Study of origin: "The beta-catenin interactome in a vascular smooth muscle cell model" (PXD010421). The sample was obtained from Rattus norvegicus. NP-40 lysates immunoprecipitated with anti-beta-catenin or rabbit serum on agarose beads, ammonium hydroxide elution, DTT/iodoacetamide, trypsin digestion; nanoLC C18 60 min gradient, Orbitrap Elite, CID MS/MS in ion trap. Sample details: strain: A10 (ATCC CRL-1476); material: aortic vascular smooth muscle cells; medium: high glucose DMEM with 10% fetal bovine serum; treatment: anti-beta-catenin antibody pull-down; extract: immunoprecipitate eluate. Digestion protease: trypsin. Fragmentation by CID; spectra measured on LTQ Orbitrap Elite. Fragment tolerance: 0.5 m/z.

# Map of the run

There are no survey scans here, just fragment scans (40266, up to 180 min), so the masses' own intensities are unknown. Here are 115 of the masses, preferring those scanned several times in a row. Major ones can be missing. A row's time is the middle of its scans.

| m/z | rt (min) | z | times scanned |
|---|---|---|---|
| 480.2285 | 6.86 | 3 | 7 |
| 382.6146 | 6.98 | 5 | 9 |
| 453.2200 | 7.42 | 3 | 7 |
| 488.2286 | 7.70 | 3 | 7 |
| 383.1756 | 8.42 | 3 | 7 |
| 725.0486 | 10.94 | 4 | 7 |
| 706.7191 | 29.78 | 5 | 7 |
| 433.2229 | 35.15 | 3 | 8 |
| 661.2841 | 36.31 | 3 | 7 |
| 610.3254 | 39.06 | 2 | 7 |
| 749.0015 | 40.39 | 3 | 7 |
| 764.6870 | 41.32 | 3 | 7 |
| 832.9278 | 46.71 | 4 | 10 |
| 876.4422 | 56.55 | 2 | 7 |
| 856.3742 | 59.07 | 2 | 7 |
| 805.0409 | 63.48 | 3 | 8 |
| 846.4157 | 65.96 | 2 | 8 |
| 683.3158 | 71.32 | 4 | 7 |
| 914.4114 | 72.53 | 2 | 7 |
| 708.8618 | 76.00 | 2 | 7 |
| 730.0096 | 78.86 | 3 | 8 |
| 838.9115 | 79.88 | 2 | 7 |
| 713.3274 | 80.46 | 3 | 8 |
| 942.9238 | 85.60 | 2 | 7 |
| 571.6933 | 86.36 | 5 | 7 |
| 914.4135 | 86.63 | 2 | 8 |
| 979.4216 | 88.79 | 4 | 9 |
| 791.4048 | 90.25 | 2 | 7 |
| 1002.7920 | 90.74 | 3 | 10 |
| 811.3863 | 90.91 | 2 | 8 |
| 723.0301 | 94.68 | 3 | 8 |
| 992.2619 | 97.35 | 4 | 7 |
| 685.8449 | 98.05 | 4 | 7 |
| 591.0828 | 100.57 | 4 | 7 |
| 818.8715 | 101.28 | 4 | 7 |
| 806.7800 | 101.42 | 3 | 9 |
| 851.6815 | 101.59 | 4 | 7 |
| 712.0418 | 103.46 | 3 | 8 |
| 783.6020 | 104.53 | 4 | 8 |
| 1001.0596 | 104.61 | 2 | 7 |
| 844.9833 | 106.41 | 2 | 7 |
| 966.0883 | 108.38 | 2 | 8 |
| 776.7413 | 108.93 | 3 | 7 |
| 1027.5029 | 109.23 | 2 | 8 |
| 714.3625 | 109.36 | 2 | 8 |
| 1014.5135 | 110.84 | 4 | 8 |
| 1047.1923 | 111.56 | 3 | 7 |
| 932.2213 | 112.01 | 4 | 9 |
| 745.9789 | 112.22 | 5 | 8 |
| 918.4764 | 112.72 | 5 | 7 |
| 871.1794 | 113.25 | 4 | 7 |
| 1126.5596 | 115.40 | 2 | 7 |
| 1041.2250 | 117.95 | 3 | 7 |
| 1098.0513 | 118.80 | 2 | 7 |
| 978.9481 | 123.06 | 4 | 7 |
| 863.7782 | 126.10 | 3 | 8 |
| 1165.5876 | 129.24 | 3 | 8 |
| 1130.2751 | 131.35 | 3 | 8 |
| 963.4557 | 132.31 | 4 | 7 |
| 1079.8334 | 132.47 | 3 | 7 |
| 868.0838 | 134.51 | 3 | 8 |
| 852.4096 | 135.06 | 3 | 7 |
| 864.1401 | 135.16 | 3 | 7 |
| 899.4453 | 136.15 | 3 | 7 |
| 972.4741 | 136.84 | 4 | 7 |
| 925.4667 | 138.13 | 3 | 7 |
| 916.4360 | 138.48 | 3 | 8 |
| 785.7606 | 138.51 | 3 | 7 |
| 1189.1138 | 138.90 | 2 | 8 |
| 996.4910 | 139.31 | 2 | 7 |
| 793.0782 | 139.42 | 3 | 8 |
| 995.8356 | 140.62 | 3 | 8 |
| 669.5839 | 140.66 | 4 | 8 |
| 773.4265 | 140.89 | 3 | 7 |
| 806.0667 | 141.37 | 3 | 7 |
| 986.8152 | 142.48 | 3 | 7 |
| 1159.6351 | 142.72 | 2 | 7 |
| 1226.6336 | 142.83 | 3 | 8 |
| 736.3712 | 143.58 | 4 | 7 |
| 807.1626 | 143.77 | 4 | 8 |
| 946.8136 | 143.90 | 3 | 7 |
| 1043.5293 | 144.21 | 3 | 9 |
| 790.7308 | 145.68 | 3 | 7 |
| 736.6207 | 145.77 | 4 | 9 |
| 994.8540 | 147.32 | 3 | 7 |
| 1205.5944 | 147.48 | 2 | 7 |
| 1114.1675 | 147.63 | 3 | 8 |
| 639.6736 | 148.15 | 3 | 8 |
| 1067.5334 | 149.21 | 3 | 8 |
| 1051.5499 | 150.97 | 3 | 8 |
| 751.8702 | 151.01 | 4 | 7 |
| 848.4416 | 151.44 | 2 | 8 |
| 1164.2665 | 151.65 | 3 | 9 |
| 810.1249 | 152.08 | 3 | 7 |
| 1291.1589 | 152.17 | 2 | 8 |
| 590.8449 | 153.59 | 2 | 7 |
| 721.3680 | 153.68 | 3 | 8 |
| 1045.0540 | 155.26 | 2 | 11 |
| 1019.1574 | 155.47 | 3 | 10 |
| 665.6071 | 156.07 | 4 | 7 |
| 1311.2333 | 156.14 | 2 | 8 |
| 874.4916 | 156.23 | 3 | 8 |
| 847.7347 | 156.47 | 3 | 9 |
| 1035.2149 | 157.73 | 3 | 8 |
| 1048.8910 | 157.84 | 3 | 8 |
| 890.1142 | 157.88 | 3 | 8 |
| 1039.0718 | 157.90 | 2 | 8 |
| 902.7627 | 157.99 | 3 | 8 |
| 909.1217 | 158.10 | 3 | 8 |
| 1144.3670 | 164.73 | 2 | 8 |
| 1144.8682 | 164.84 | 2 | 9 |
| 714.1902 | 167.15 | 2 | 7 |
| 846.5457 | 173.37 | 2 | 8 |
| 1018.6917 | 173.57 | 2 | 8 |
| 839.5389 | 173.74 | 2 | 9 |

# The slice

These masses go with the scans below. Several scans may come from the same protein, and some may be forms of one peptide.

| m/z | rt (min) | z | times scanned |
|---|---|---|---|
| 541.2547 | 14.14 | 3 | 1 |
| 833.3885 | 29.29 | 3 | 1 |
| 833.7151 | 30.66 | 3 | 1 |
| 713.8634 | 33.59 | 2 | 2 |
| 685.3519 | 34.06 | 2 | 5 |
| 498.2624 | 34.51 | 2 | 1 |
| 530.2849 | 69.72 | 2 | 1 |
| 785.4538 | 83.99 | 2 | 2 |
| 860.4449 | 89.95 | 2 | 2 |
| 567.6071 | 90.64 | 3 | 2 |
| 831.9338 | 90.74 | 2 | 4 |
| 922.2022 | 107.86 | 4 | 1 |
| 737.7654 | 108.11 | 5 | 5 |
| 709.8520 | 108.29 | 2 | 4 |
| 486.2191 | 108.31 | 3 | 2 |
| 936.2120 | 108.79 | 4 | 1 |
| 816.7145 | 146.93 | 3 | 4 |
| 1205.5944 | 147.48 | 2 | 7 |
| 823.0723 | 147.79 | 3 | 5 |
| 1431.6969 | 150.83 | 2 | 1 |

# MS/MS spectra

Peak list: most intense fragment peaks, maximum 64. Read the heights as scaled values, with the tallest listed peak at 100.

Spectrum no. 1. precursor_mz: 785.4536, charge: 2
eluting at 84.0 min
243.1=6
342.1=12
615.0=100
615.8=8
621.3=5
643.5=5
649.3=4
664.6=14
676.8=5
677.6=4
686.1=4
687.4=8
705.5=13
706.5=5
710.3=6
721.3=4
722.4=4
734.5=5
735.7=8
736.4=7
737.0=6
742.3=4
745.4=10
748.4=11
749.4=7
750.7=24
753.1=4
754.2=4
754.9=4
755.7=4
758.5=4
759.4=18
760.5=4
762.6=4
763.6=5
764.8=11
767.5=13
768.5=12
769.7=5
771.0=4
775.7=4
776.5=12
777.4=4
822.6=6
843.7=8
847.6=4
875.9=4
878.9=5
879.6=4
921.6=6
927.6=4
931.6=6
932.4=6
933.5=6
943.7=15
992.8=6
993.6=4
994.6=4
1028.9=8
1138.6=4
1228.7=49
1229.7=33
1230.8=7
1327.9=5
Identified fragments: 721.3 = y(6) | 822.6 = y(7) +T | 921.6 = y(8) +V | 1228.7 = y(11) +PPL | 615.0 = y(11)++ | 1327.9 = y(12) +V | 664.6 = y(12)++ | 243.1 = b(2) +[+57.0215]-GQ | 342.1 = b(3) +V | 649.3 = b(6) +PPL | 748.4 = b(7) +V | 933.5 = b(9)-NH3 | 621.3 = a(6) | 776.5 = prec-H2O++ | 749.4 = b(7) 13C | 1229.7 = y(11) 13C
Best candidate: [+57.0215]-GQVPPLVTTNFLVK
Certainty: 40%
Other possibilities: none of these - 60%

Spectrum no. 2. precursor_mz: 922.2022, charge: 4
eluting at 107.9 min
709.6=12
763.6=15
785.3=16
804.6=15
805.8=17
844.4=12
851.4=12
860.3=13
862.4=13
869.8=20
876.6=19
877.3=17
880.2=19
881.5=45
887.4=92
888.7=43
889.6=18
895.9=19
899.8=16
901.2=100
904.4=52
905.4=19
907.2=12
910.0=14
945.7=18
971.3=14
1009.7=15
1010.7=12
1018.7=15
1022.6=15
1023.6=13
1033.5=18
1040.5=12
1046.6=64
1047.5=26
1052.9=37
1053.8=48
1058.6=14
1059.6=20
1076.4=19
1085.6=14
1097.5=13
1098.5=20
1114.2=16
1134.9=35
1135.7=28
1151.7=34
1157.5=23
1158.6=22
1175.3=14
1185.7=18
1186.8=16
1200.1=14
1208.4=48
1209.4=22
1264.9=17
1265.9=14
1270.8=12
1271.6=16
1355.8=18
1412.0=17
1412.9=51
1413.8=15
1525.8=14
Identified fragments: 945.7 = y(16)++ | 1053.8 = y(18)++ +SE | 1134.9 = y(19)++ +Y | 1208.4 = y(20)++ +F | 1046.6 = y(27)+++ | 1058.6 = b(10) | 1157.5 = b(11) +V | 1270.8 = b(12) +I | 1052.9 = b(19)++ | 1151.7 = b(30)+++ | 1040.5 = b(10)-H2O | 862.4 = y(7) or b(8) | 1412.9 = y(24)++ or b(25)++
Best candidate: YPSSNPESPVVIFYSEIGHEEFSN[+0.9840]IHHQLISK
Certainty: 45%
Other possibilities: YPSSNPESPVVIFYSEIGHEEFSNIHHQ[+0.9840]LISK - 25%; none of these - 30%
The peaks do not settle the modification site.

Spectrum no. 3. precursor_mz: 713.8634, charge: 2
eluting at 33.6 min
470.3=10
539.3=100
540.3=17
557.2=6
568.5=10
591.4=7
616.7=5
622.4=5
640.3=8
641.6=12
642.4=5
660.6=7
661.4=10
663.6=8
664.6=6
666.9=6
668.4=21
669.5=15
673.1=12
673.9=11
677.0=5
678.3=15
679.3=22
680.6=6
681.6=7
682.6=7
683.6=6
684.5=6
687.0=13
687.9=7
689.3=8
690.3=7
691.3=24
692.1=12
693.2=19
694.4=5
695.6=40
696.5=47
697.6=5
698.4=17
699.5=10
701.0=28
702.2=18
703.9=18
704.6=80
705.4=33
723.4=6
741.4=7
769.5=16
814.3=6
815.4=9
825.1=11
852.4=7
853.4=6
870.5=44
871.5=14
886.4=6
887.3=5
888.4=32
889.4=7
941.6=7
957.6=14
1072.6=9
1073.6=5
Identified fragments: 539.3 = y(5) | 668.4 = y(6) +E | 769.5 = y(7) +T | 870.5 = y(8) +T | 957.6 = y(9) +S | 1072.6 = y(10) +D | 470.3 = b(4) | 557.2 = b(5) +S | 888.4 = b(8) +TTE | 852.4 = y(8)-H2O | 640.3 = b(6)-H2O | 741.4 = b(7)-H2O | 704.6 = prec-H2O++ | 540.3 = y(5) 13C | 871.5 = y(8) 13C | 889.4 = b(8) 13C | 1073.6 = y(10) 13C
Best candidate: [+57.0215]-SPLDSTTEPPAVR
Certainty: 80%
Other possibilities: none of these - 20%

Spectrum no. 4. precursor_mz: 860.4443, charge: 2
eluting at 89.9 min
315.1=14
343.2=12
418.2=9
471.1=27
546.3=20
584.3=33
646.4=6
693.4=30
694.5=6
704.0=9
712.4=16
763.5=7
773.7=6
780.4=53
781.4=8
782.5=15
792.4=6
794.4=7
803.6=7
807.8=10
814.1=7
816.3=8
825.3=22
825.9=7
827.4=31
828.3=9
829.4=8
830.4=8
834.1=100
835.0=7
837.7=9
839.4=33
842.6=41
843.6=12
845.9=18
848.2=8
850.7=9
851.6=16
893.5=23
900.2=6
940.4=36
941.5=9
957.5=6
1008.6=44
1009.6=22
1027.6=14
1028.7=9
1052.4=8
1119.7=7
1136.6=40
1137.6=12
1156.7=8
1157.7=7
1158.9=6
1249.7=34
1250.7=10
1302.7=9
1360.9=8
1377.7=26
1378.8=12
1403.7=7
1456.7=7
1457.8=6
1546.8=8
Identified fragments: 418.2 = y(4) | 546.3 = y(5) +Q | 693.4 = y(6) +F | 780.4 = y(7) +S | 893.5 = y(8) +L | 1008.6 = y(9) +D | 1136.6 = y(10) +Q | 1249.7 = y(11) +L | 1377.7 = y(12) +Q | 782.5 = y(13)++ +W | 343.2 = b(2) +[+57.0215]-VW | 471.1 = b(3) +Q | 584.3 = b(4) +L | 712.4 = b(5) +Q | 827.4 = b(6) +D | 940.4 = b(7) +L | 1027.6 = b(8) +S | 1302.7 = b(10) +FQ | 1403.7 = b(11) +T | 763.5 = y(7)-NH3 | 1119.7 = y(10)-NH3 | 1546.8 = y(13)-NH3 | 1456.7 = b(12)-H2O | 315.1 = a(2) | 851.6 = prec-H2O++ | 781.4 = y(7) 13C | 828.3 = b(6) 13C | 941.5 = b(7) 13C | 1009.6 = y(9) 13C | 1028.7 = b(8) 13C | 1137.6 = y(10) 13C | 1250.7 = y(11) 13C | 1378.8 = y(12) 13C
Best candidate: [+57.0215]-VWQLQDLSFQTAAR
Certainty: 85%
Other possibilities: none of these - 15%

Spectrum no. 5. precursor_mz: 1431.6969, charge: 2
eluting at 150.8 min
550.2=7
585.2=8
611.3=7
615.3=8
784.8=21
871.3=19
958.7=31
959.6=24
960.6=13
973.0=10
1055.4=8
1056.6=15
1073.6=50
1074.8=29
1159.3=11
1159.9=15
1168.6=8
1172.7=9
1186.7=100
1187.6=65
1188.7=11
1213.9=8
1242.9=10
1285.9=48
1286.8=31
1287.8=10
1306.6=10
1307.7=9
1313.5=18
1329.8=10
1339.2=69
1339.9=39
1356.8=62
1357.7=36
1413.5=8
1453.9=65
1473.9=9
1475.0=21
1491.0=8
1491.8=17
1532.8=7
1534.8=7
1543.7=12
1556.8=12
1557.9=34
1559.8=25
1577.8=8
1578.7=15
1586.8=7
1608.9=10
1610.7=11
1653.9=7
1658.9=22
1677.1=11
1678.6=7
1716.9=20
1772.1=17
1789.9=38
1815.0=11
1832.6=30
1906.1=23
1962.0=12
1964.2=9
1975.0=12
Identified fragments: 550.2 = y(4) | 871.3 = y(7) +SFS | 958.7 = y(8) +S | 1073.6 = y(9) +D | 1186.7 = y(10) +L | 1285.9 = y(11) +V | 1356.8 = y(12) +A | 1556.8 = y(14) +SL | 1716.9 = y(15) +C[+57.0215] | 615.3 = b(6) | 1306.6 = b(12) | 1577.8 = b(15) +SLA | 1677.1 = b(16) +V | 1789.9 = b(17) +L | 1055.4 = y(9)-H2O | 1056.6 = y(9)-NH3 | 1168.6 = y(10)-H2O | 1329.8 = y(24)-H2O++ | 1559.8 = b(15)-H2O | 1658.9 = b(16)-H2O | 1772.1 = b(17)-H2O | 959.6 = y(8) 13C | 1074.8 = y(9) 13C | 1187.6 = y(10) 13C | 1286.8 = y(11) 13C | 1307.7 = b(12) 13C | 1357.7 = y(12) 13C
Best candidate: SVPFLASLSEDC[+57.0215]SLAVLDSSFSEVFR
Certainty: 90%

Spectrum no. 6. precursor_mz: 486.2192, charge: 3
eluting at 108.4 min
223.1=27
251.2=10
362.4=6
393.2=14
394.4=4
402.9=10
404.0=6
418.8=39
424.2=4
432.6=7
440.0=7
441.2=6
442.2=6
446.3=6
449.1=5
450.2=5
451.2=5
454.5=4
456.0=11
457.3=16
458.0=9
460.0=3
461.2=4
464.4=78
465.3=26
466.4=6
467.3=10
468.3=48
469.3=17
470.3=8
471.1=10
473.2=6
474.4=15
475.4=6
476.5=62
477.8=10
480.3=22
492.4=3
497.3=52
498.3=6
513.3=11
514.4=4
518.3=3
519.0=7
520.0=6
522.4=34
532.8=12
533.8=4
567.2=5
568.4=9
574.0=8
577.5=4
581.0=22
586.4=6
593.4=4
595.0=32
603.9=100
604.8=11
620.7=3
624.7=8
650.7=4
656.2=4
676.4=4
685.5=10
Identified fragments: 393.2 = y(3) +AFR | 464.4 = y(4) +A | 593.4 = y(5) +E | 522.4 = y(9)++ | 603.9 = y(10)++ +Y | 685.5 = y(11)++ +Y | 251.2 = b(2) +SY | 567.2 = b(4) +YD[+37.9469] | 497.3 = b(8)++ | 532.8 = b(9)++ +A | 568.4 = b(10)++ +A | 223.1 = a(2) | 480.3 = prec-H2O+++ | 394.4 = y(3) 13C | 465.3 = y(4) 13C
Best candidate: SYYDAILEAAFR + a calcium ion in place of two protons (+37.947 Da) (site open)
Certainty: 90%

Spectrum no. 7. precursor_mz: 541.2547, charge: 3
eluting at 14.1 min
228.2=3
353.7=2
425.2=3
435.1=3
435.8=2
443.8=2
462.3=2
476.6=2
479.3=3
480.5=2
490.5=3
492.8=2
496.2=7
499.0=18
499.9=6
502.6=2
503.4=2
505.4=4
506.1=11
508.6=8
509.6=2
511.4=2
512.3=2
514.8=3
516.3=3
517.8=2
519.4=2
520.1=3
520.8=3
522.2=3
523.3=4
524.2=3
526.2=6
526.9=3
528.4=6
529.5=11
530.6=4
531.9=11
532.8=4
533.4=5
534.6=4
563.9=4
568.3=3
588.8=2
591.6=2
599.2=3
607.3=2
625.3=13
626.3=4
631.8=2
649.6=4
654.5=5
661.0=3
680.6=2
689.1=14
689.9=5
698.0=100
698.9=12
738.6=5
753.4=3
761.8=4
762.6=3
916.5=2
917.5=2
Identified fragments: 425.2 = y(3) +YDK | 496.2 = y(4) +A | 625.3 = y(5) +E | 916.5 = y(7) +YQ | 516.3 = y(8)++ +D | 698.0 = y(11)++ +PHE | 761.8 = y(12)++ +K | 228.2 = b(2) +VK | 462.3 = b(4) +PH | 353.7 = b(6)++ +ED | 499.0 = b(8)++ +YQ | 563.9 = b(9)++ +E | 689.1 = y(11)-H2O++ or y(11)-NH3++ | 626.3 = y(5) 13C
Best candidate: VKPHEDYQEAYDK
Certainty: 99%

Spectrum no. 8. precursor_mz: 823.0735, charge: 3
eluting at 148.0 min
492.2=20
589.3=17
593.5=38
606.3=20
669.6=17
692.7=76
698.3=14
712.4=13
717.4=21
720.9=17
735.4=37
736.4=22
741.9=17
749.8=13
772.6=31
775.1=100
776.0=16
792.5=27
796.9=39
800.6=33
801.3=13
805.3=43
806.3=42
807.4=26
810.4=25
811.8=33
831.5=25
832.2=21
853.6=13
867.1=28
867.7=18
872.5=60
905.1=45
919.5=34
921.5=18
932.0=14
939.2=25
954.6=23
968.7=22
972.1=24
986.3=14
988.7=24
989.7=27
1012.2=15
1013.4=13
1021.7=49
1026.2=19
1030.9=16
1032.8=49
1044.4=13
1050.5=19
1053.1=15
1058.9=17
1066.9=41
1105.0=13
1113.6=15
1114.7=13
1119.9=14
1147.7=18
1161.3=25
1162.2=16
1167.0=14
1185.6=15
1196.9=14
Identified fragments: none
Best candidate: none found

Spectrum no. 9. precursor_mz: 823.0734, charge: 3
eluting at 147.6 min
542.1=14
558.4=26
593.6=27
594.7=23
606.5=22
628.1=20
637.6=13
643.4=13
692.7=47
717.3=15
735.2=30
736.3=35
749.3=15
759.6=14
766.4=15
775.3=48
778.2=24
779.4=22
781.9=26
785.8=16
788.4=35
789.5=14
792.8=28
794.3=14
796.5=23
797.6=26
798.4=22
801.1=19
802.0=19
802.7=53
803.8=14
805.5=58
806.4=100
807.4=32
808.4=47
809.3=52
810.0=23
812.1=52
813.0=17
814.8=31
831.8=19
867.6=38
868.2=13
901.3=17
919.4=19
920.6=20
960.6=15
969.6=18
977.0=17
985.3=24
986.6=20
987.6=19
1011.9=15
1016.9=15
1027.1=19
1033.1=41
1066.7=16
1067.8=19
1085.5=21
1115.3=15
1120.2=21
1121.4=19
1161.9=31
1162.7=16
Identified fragments: none
Best candidate: unassigned

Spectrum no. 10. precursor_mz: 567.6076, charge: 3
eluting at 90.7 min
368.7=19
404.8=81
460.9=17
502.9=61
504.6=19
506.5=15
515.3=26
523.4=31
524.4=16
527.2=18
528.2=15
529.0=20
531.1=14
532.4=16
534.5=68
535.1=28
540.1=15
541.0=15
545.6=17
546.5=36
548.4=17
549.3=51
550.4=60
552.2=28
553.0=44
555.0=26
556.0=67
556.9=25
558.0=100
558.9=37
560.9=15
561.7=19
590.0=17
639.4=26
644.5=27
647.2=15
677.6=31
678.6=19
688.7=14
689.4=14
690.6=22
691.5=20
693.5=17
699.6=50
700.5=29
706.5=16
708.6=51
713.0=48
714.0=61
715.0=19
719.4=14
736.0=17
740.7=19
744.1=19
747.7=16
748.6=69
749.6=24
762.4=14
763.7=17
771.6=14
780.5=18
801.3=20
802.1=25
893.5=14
Against scan 4, this peptide measures about 19.07 Da lighter. Shared peaks include scan 4's y(5), y(7) and y(8).
Identified fragments: 546.5 = y(5) | 780.5 = y(7) +SF | 893.5 = y(8) +L | 644.5 = y(11)++ +LQD[+37.9469] | 708.6 = y(12)++ +Q | 801.3 = y(13)++ +W | 527.2 = b(4)
Best candidate: VWQLQDLSFQTAAR + a calcium ion in place of two protons (+37.947 Da) (site open)
Certainty: 90%

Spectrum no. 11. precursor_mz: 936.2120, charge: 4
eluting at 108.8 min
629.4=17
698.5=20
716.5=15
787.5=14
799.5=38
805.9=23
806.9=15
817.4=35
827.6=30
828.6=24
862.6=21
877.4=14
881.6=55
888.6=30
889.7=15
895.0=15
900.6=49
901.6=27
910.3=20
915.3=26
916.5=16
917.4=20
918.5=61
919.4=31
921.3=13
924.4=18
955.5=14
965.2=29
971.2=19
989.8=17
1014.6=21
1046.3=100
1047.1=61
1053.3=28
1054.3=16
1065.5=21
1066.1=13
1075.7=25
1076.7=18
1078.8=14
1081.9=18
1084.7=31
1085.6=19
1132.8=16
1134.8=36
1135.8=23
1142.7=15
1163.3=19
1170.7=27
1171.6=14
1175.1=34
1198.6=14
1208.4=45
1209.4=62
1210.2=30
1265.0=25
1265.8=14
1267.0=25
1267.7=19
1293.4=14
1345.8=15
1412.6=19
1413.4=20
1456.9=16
Identified fragments: 862.6 = y(7) | 888.6 = y(15)++ | 1053.3 = y(18)++ +SEI | 1134.8 = y(19)++ +Y | 1208.4 = y(20)++ +F | 1265.0 = y(21)++ +I | 1412.6 = y(24)++ +PVV | 1046.3 = y(27)+++ +PES | 1084.7 = y(28)+++ +N | 918.5 = b(16)-H2O++
Best candidate: [+57.0215]-YPSSNPESPVVIFYSEIGHEEFSNIHHQLISK
Certainty: 20%
Other possibilities: YPSSNPE[+57.0215]SPVVIFYSEIGHEEFSNIHHQLISK - 5%; none of these - 75%
The peaks do not settle the modification site.

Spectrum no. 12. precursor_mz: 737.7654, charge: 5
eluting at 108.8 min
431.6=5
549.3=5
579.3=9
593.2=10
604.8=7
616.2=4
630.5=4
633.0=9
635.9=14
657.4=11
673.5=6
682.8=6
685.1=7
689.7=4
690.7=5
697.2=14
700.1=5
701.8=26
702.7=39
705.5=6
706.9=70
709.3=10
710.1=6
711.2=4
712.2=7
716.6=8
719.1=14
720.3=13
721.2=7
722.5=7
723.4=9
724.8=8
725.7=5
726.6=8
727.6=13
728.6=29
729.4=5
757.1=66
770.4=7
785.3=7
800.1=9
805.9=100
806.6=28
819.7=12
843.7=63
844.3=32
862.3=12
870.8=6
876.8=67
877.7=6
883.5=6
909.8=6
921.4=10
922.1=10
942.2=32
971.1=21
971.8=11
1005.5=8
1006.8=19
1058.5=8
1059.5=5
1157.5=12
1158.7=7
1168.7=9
Identified fragments: 702.7 = y(18)+++ | 805.9 = y(20)+++ +FY | 843.7 = y(21)+++ +I | 876.8 = y(22)+++ +V | 971.1 = y(25)+++ +SPV | 549.3 = b(5) | 1058.5 = b(10) | 1157.5 = b(11) +V | 844.3 = b(8)-H2O | 862.3 = b(8) or y(7) | 942.2 = y(24)+++ or b(9)-NH3 | 1059.5 = b(10) 13C
Best candidate: YPSSNPESPVVIFYSEIGHEEFSNIHHQLISK
Certainty: 90%

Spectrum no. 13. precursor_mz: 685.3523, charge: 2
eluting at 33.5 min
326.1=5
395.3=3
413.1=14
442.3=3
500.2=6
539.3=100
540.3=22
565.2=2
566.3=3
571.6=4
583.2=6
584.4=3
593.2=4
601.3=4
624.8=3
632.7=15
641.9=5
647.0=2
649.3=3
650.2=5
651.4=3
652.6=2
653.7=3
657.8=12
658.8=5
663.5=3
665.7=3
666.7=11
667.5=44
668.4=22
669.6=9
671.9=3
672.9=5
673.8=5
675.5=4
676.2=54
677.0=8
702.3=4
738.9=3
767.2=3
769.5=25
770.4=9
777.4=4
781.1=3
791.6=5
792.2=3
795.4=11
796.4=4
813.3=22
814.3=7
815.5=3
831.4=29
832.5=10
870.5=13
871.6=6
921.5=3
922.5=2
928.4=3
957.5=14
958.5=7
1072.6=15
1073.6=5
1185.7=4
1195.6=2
Identified fragments: 442.3 = y(4) | 539.3 = y(5) +P | 668.4 = y(6) +E | 769.5 = y(7) +T | 870.5 = y(8) +T | 957.5 = y(9) +S | 1072.6 = y(10) +D | 1185.7 = y(11) +L | 641.9 = y(12)++ +P | 413.1 = b(4) | 500.2 = b(5) +S | 601.3 = b(6) +T | 702.3 = b(7) +T | 831.4 = b(8) +E | 928.4 = b(9) +P | 1195.6 = b(12) +PAV | 395.3 = b(4)-H2O | 583.2 = b(6)-H2O | 813.3 = b(8)-H2O | 676.2 = prec-H2O++ | 540.3 = y(5) 13C | 669.6 = y(6) 13C | 770.4 = y(7) 13C | 814.3 = b(8)-H2O 13C | 832.5 = b(8) 13C | 871.6 = y(8) 13C | 958.5 = y(9) 13C | 1073.6 = y(10) 13C
Best candidate: SPLDSTTEPPAVR
Certainty: 99%

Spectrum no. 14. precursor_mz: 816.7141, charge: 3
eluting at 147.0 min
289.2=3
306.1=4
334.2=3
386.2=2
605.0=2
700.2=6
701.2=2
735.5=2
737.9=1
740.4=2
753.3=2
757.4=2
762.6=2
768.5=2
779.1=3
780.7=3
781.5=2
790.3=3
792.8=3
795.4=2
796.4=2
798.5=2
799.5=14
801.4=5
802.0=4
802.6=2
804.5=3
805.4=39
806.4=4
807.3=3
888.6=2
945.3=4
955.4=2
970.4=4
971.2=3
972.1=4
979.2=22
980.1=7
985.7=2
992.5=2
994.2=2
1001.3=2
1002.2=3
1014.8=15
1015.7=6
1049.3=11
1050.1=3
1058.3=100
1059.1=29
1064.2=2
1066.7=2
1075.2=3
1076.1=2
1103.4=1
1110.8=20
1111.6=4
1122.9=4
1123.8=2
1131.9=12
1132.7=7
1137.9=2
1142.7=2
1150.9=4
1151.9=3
Identified fragments: none
Best candidate: unidentified

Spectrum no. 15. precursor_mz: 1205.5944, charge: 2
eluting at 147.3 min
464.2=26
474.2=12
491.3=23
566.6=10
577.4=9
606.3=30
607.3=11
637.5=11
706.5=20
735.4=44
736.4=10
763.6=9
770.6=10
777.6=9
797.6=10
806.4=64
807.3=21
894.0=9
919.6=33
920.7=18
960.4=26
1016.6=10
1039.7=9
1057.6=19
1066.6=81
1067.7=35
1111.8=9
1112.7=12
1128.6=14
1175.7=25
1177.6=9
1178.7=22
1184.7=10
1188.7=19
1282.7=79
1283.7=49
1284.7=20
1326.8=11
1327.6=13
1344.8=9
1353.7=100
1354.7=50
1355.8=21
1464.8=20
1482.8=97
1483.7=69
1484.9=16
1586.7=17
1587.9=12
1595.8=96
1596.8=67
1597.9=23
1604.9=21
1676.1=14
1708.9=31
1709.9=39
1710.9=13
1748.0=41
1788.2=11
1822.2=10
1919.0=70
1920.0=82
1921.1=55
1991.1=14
Identified fragments: 491.3 = y(4) | 606.3 = y(5) +D | 735.4 = y(6) +E | 806.4 = y(7) +A | 919.6 = y(8) +L | 1066.6 = y(9) +F | 1282.7 = y(11) +SE | 1353.7 = y(12) +A | 1482.8 = y(13) +E | 1595.8 = y(14) +L | 1708.9 = y(15) +L | 1919.0 = y(17) +PL | 1112.7 = y(20)++ +FSA | 1057.6 = b(9) | 1128.6 = b(10) +A | 1344.8 = b(12) +SE | 1604.9 = b(14) +FL | 1177.6 = y(10)-H2O | 797.6 = b(7)-H2O | 1039.7 = b(9)-H2O | 1326.8 = b(12)-H2O | 464.2 = a(4) | 474.2 = b(4)-H2O or y(4)-NH3 | 607.3 = y(5) 13C | 736.4 = y(6) 13C | 807.3 = y(7) 13C | 920.7 = y(8) 13C | 1067.7 = y(9) 13C | 1283.7 = y(11) 13C | 1354.7 = y(12) 13C | 1483.7 = y(13) 13C | 1596.8 = y(14) 13C | 1709.9 = y(15) 13C
Best candidate: WFSAPLLLEASEFLAEDSQEK
Certainty: 99%

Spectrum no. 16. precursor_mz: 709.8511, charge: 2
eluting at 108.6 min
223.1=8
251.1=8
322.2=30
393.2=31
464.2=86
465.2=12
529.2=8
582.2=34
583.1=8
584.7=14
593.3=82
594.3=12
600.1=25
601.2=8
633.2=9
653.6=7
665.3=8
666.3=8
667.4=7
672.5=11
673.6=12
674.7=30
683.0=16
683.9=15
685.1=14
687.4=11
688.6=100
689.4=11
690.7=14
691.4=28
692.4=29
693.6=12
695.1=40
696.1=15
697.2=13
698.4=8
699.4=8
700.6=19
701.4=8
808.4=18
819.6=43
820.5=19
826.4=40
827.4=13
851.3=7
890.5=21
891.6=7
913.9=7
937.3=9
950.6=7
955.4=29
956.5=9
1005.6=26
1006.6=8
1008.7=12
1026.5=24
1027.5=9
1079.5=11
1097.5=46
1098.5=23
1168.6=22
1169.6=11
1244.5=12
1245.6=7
Compared with scan 6, this peptide measures about 37.95 Da lighter. Shared peaks include that scan's b(2), y(3), y(4) and y(5). Shifted by that mass, divided by the ion's charge: that scan's b(4) to 529.2, y(10)++ to 584.7.
Identified fragments: 322.2 = y(2) +FR | 393.2 = y(3) +A | 464.2 = y(4) +A | 593.3 = y(5) +E | 819.6 = y(7) +IL | 890.5 = y(8) +A | 1005.6 = y(9) +D | 1168.6 = y(10) +Y | 584.7 = y(10)++ | 251.1 = b(2) +SY | 529.2 = b(4) +YD | 600.1 = b(5) +A | 826.4 = b(7) +IL | 955.4 = b(8) +E | 1026.5 = b(9) +A | 1097.5 = b(10) +A | 1244.5 = b(11) +F | 582.2 = b(5)-H2O | 808.4 = b(7)-H2O | 1079.5 = b(10)-H2O | 223.1 = a(2) | 465.2 = y(4) 13C | 583.1 = b(5)-H2O 13C | 594.3 = y(5) 13C | 601.2 = b(5) 13C | 820.5 = y(7) 13C | 827.4 = b(7) 13C | 891.6 = y(8) 13C | 956.5 = b(8) 13C | 1006.6 = y(9) 13C | 1027.5 = b(9) 13C | 1098.5 = b(10) 13C | 1169.6 = y(10) 13C | 1245.6 = b(11) 13C
Best candidate: SYYDAILEAAFR
Certainty: 99%

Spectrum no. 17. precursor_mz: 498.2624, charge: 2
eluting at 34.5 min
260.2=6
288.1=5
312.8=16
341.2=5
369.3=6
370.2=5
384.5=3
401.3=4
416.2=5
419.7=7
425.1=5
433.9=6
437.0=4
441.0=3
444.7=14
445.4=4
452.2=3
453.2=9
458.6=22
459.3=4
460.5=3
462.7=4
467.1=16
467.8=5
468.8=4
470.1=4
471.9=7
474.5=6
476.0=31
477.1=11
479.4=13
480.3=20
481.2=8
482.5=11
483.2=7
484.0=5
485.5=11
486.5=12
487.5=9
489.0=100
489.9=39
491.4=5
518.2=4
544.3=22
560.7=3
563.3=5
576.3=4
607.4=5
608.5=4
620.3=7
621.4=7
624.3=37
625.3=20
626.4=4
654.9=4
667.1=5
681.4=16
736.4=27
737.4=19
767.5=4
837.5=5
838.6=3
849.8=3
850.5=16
Identified fragments: 288.1 = y(2) +LR | 401.3 = y(3) +L | 736.4 = y(6) +DGY | 837.5 = y(7) +T | 260.2 = b(2) +[+57.0215]-TT | 489.0 = prec-H2O++ | 838.6 = y(7) 13C
Best candidate: [+57.0215]-TTDGYLLR
Certainty: 45%
Other possibilities: none of these - 55%

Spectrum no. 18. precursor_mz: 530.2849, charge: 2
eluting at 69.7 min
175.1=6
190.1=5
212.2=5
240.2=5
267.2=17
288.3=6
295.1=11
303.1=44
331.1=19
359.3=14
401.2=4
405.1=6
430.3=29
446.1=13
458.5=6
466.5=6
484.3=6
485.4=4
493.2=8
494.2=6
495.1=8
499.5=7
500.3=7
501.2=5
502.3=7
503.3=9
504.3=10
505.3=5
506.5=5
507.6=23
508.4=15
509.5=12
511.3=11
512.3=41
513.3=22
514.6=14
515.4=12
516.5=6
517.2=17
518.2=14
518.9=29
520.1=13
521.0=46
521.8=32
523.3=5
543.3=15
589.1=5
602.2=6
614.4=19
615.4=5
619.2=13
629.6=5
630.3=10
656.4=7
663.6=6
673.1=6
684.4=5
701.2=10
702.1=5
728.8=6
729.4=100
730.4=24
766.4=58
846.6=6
Identified fragments: 175.1 = y(1) +R | 288.3 = y(2) +L | 359.3 = y(3) +A | 430.3 = y(4) +A | 543.3 = y(5) +L | 614.4 = y(6) +A | 729.4 = y(7) +D | 331.1 = b(2) +[+57.0215]-C[+57.0215]L | 446.1 = b(3) +D | 517.2 = b(4) +A | 630.3 = b(5) +L | 701.2 = b(6) +A | 190.1 = a(1) | 303.1 = a(2) | 521.0 = prec-H2O++ | 615.4 = y(6) 13C | 702.1 = b(6) 13C | 730.4 = y(7) 13C
Best candidate: [+57.0215]-C[+57.0215]LDALAALR
Certainty: 65%
Other possibilities: none of these - 35%

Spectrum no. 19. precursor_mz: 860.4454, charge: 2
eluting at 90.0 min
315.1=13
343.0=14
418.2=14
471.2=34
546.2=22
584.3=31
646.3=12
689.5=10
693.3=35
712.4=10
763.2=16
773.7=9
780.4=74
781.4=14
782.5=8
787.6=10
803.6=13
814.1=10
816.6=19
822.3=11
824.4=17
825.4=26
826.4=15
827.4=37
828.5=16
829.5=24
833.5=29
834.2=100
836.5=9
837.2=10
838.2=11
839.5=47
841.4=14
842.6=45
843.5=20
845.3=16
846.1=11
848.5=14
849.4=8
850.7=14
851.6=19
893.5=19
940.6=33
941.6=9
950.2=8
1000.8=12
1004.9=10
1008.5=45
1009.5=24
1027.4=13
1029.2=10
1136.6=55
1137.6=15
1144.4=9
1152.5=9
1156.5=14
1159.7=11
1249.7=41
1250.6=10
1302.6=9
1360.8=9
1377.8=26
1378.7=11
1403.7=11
Same precursor as scan 4 and at about the same time. The peaks in common include that scan's y(5), y(6), y(7), y(8), y(9), y(10), y(11) and y(12).
Identified fragments: 418.2 = y(4) | 546.2 = y(5) +Q | 693.3 = y(6) +F | 780.4 = y(7) +S | 893.5 = y(8) +L | 1008.5 = y(9) +D | 1136.6 = y(10) +Q | 1249.7 = y(11) +L | 1377.8 = y(12) +Q | 689.5 = y(12)++ | 471.2 = b(3) +[+57.0215]-VWQ | 584.3 = b(4) +L | 712.4 = b(5) +Q | 827.4 = b(6) +D | 940.6 = b(7) +L | 1027.4 = b(8) +S | 1302.6 = b(10) +FQ | 1403.7 = b(11) +T | 1156.5 = b(9)-H2O | 315.1 = a(2) | 851.6 = prec-H2O++ | 781.4 = y(7) 13C | 828.5 = b(6) 13C | 941.6 = b(7) 13C | 1137.6 = y(10) 13C | 1250.6 = y(11) 13C | 1378.7 = y(12) 13C
Best candidate: [+57.0215]-VWQLQDLSFQTAAR
Certainty: 85%
Other possibilities: none of these - 15%

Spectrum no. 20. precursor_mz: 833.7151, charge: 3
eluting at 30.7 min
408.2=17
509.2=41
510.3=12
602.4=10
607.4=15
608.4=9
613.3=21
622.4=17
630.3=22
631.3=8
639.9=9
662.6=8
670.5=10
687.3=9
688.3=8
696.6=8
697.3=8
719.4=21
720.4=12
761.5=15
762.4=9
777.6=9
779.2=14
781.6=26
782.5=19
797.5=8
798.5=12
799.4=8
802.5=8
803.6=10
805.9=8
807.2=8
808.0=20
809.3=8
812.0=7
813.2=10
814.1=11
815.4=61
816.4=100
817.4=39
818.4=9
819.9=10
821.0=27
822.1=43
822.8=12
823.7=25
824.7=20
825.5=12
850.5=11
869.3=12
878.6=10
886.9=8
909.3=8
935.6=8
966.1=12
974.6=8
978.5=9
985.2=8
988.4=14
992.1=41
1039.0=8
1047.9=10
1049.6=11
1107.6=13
Identified fragments: 821.0 = y(9) | 992.1 = y(12) +GGG | 696.6 = y(17)++ | 825.5 = y(19)++ +QE | 697.3 = b(14)++
Best candidate: ASGIEGHVVQEGNN[+0.9840]GGGGGGSTGLGSDK
Certainty: 75%
Other possibilities: ASGIEGHVVQEGN[+0.9840]NGGGGGGSTGLGSDK - 10%; none of these - 15%
The peaks do not settle the modification site.

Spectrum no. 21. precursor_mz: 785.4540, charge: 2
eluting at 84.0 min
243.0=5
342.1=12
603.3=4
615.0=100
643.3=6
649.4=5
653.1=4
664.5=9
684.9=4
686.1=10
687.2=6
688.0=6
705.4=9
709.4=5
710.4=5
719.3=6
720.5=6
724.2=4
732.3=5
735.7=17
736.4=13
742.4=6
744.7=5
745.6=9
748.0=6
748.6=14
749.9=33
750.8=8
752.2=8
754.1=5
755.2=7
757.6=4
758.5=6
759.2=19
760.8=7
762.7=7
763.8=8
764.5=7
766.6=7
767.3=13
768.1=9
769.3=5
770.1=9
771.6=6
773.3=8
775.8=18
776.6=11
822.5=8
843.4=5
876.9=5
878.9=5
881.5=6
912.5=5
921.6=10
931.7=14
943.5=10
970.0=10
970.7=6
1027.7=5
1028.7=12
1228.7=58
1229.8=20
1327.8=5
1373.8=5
Identified fragments: 822.5 = y(7) | 921.6 = y(8) +V | 1228.7 = y(11) +PPL | 615.0 = y(11)++ | 1327.8 = y(12) +V | 664.5 = y(12)++ | 243.0 = b(2) +[+57.0215]-GQ | 342.1 = b(3) +V | 649.4 = b(6) +PPL | 748.6 = b(7) +V | 603.3 = y(5)-NH3 | 1229.8 = y(11) 13C
Best candidate: [+57.0215]-GQVPPLVTTNFLVK
Certainty: 40%
Other possibilities: none of these - 60%

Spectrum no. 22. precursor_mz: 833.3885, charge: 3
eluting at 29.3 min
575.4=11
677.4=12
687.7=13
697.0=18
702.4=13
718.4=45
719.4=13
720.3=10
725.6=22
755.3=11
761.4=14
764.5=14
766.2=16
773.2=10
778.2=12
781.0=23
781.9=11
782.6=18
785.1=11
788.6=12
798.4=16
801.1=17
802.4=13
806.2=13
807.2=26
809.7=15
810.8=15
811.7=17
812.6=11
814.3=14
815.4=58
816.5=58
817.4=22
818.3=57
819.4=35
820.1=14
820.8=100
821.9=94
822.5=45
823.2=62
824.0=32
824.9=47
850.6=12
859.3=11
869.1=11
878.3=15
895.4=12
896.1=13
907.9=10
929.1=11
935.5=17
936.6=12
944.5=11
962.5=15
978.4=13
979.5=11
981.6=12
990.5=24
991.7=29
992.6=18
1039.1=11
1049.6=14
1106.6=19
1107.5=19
Identified fragments: 677.4 = y(7) | 764.5 = y(8) +S | 935.5 = y(11) +GGG | 1049.6 = y(13) +GG | 1106.6 = y(14) +G | 824.9 = y(19)++ | 850.6 = b(9) | 725.6 = b(15)++ | 782.6 = b(17)++ +GG | 990.5 = b(23)++ | 936.6 = y(11) 13C
Best candidate: ASGIEGHVVQEGNNGGGGGGSTGLGSDK
Certainty: 90%

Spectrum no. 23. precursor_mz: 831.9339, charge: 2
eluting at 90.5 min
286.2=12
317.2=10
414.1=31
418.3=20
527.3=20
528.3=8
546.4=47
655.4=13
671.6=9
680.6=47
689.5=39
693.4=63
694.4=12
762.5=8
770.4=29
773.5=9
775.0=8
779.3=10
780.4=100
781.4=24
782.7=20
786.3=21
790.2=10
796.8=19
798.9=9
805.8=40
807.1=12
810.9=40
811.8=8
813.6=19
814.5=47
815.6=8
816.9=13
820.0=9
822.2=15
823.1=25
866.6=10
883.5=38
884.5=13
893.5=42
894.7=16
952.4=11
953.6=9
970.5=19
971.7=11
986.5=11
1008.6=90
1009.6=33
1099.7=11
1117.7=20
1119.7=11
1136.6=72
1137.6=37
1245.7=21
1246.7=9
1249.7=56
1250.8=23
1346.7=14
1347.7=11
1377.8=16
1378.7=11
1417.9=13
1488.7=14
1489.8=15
Against scan 4, the neutral mass is about 57.02 Da lighter. Shared peaks include that scan's y(5), y(6), y(7), y(8), y(9), y(10), y(11) and y(12). Shifted by that mass: scan 4's b(2) to 286.2, b(3) to 414.1, b(4) to 527.3, b(5) to 655.4, b(6) to 770.4.
Identified fragments: 317.2 = y(3) +AAR | 418.3 = y(4) +T | 546.4 = y(5) +Q | 693.4 = y(6) +F | 780.4 = y(7) +S | 893.5 = y(8) +L | 1008.6 = y(9) +D | 1136.6 = y(10) +Q | 1249.7 = y(11) +L | 1377.8 = y(12) +Q | 689.5 = y(12)++ | 286.2 = b(2) +VW | 414.1 = b(3) +Q | 527.3 = b(4) +L | 655.4 = b(5) +Q | 770.4 = b(6) +D | 883.5 = b(7) +L | 970.5 = b(8) +S | 1117.7 = b(9) +F | 1245.7 = b(10) +Q | 1346.7 = b(11) +T | 1488.7 = b(13) +AA | 762.5 = y(7)-H2O | 680.6 = y(12)-H2O++ | 866.6 = b(7)-NH3 | 1099.7 = b(9)-H2O | 823.1 = prec-H2O++ | 694.4 = y(6) 13C | 781.4 = y(7) 13C | 884.5 = b(7) 13C | 894.7 = y(8) 13C | 971.7 = b(8) 13C | 1009.6 = y(9) 13C | 1137.6 = y(10) 13C | 1246.7 = b(10) 13C | 1250.8 = y(11) 13C | 1347.7 = b(11) 13C | 1378.7 = y(12) 13C | 1489.8 = b(13) 13C
Best candidate: VWQLQDLSFQTAAR
Certainty: 99%

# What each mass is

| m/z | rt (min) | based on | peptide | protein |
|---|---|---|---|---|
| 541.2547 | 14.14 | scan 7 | VKPHEDYQEAYDK | Nhp2 |
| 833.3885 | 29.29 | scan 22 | ASGIEGHVVQEGNNGGGGGGSTGLGSDK | Ccdc80 |
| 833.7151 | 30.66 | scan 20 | ASGIEGHVVQEGNN[+0.9840]GGGGGGSTGLGSDK (site uncertain) | Ccdc80 |
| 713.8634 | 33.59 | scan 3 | [+57.0215]-SPLDSTTEPPAVR (uncertain) | Sec24c, if the peptide is right |
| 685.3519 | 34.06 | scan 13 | SPLDSTTEPPAVR | Sec24c |
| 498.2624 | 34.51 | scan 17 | [+57.0215]-TTDGYLLR (only a guess) | Rps3a, if the peptide is right |
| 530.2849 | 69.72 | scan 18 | [+57.0215]-C[+57.0215]LDALAALR (uncertain) | Zfr, if the peptide is right |
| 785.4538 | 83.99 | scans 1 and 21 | [+57.0215]-GQVPPLVTTNFLVK (only a guess) | Sec24c, if the peptide is right |
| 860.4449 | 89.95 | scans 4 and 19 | [+57.0215]-VWQLQDLSFQTAAR | Uggt1 |
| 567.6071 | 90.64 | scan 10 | VWQLQDLSFQTAAR with a calcium ion in place of two protons (+37.947 Da) (unlocalised) | Uggt1 |
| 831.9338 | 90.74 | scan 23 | VWQLQDLSFQTAAR | Uggt1 |
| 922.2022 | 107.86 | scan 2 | YPSSNPESPVVIFYSEIGHEEFSN[+0.9840]IHHQLISK (only a guess) | Uggt1, if the peptide is right |
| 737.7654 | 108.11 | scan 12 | YPSSNPESPVVIFYSEIGHEEFSNIHHQLISK | Uggt1 |
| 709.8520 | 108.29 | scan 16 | SYYDAILEAAFR | Uggt1 |
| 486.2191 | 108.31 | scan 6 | SYYDAILEAAFR + a calcium ion in place of two protons (+37.947 Da) (site open) | Uggt1 |
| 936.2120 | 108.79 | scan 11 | [+57.0215]-YPSSNPESPVVIFYSEIGHEEFSNIHHQLISK (only a guess) | Uggt1, if the peptide is right |
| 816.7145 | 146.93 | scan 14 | not assigned | - |
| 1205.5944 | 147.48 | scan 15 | WFSAPLLLEASEFLAEDSQEK | Uggt1 |
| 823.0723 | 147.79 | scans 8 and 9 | not assigned | - |
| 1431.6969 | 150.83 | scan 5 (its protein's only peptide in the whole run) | SVPFLASLSEDC[+57.0215]SLAVLDSSFSEVFR | Wdr77 (rests on one peptide) |

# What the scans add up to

- Scans 4, 6, 10, 12, 15, 16, 19 and 23: 4 peptides of UDP-glucose:glycoprotein glucosyltransferase 1 (Uggt1, Q9JLA3). These scans cover residues 55-75, 97-108, 186-217 and 320-333 of its 1551 residues. Scans 2 and 11 may belong here too.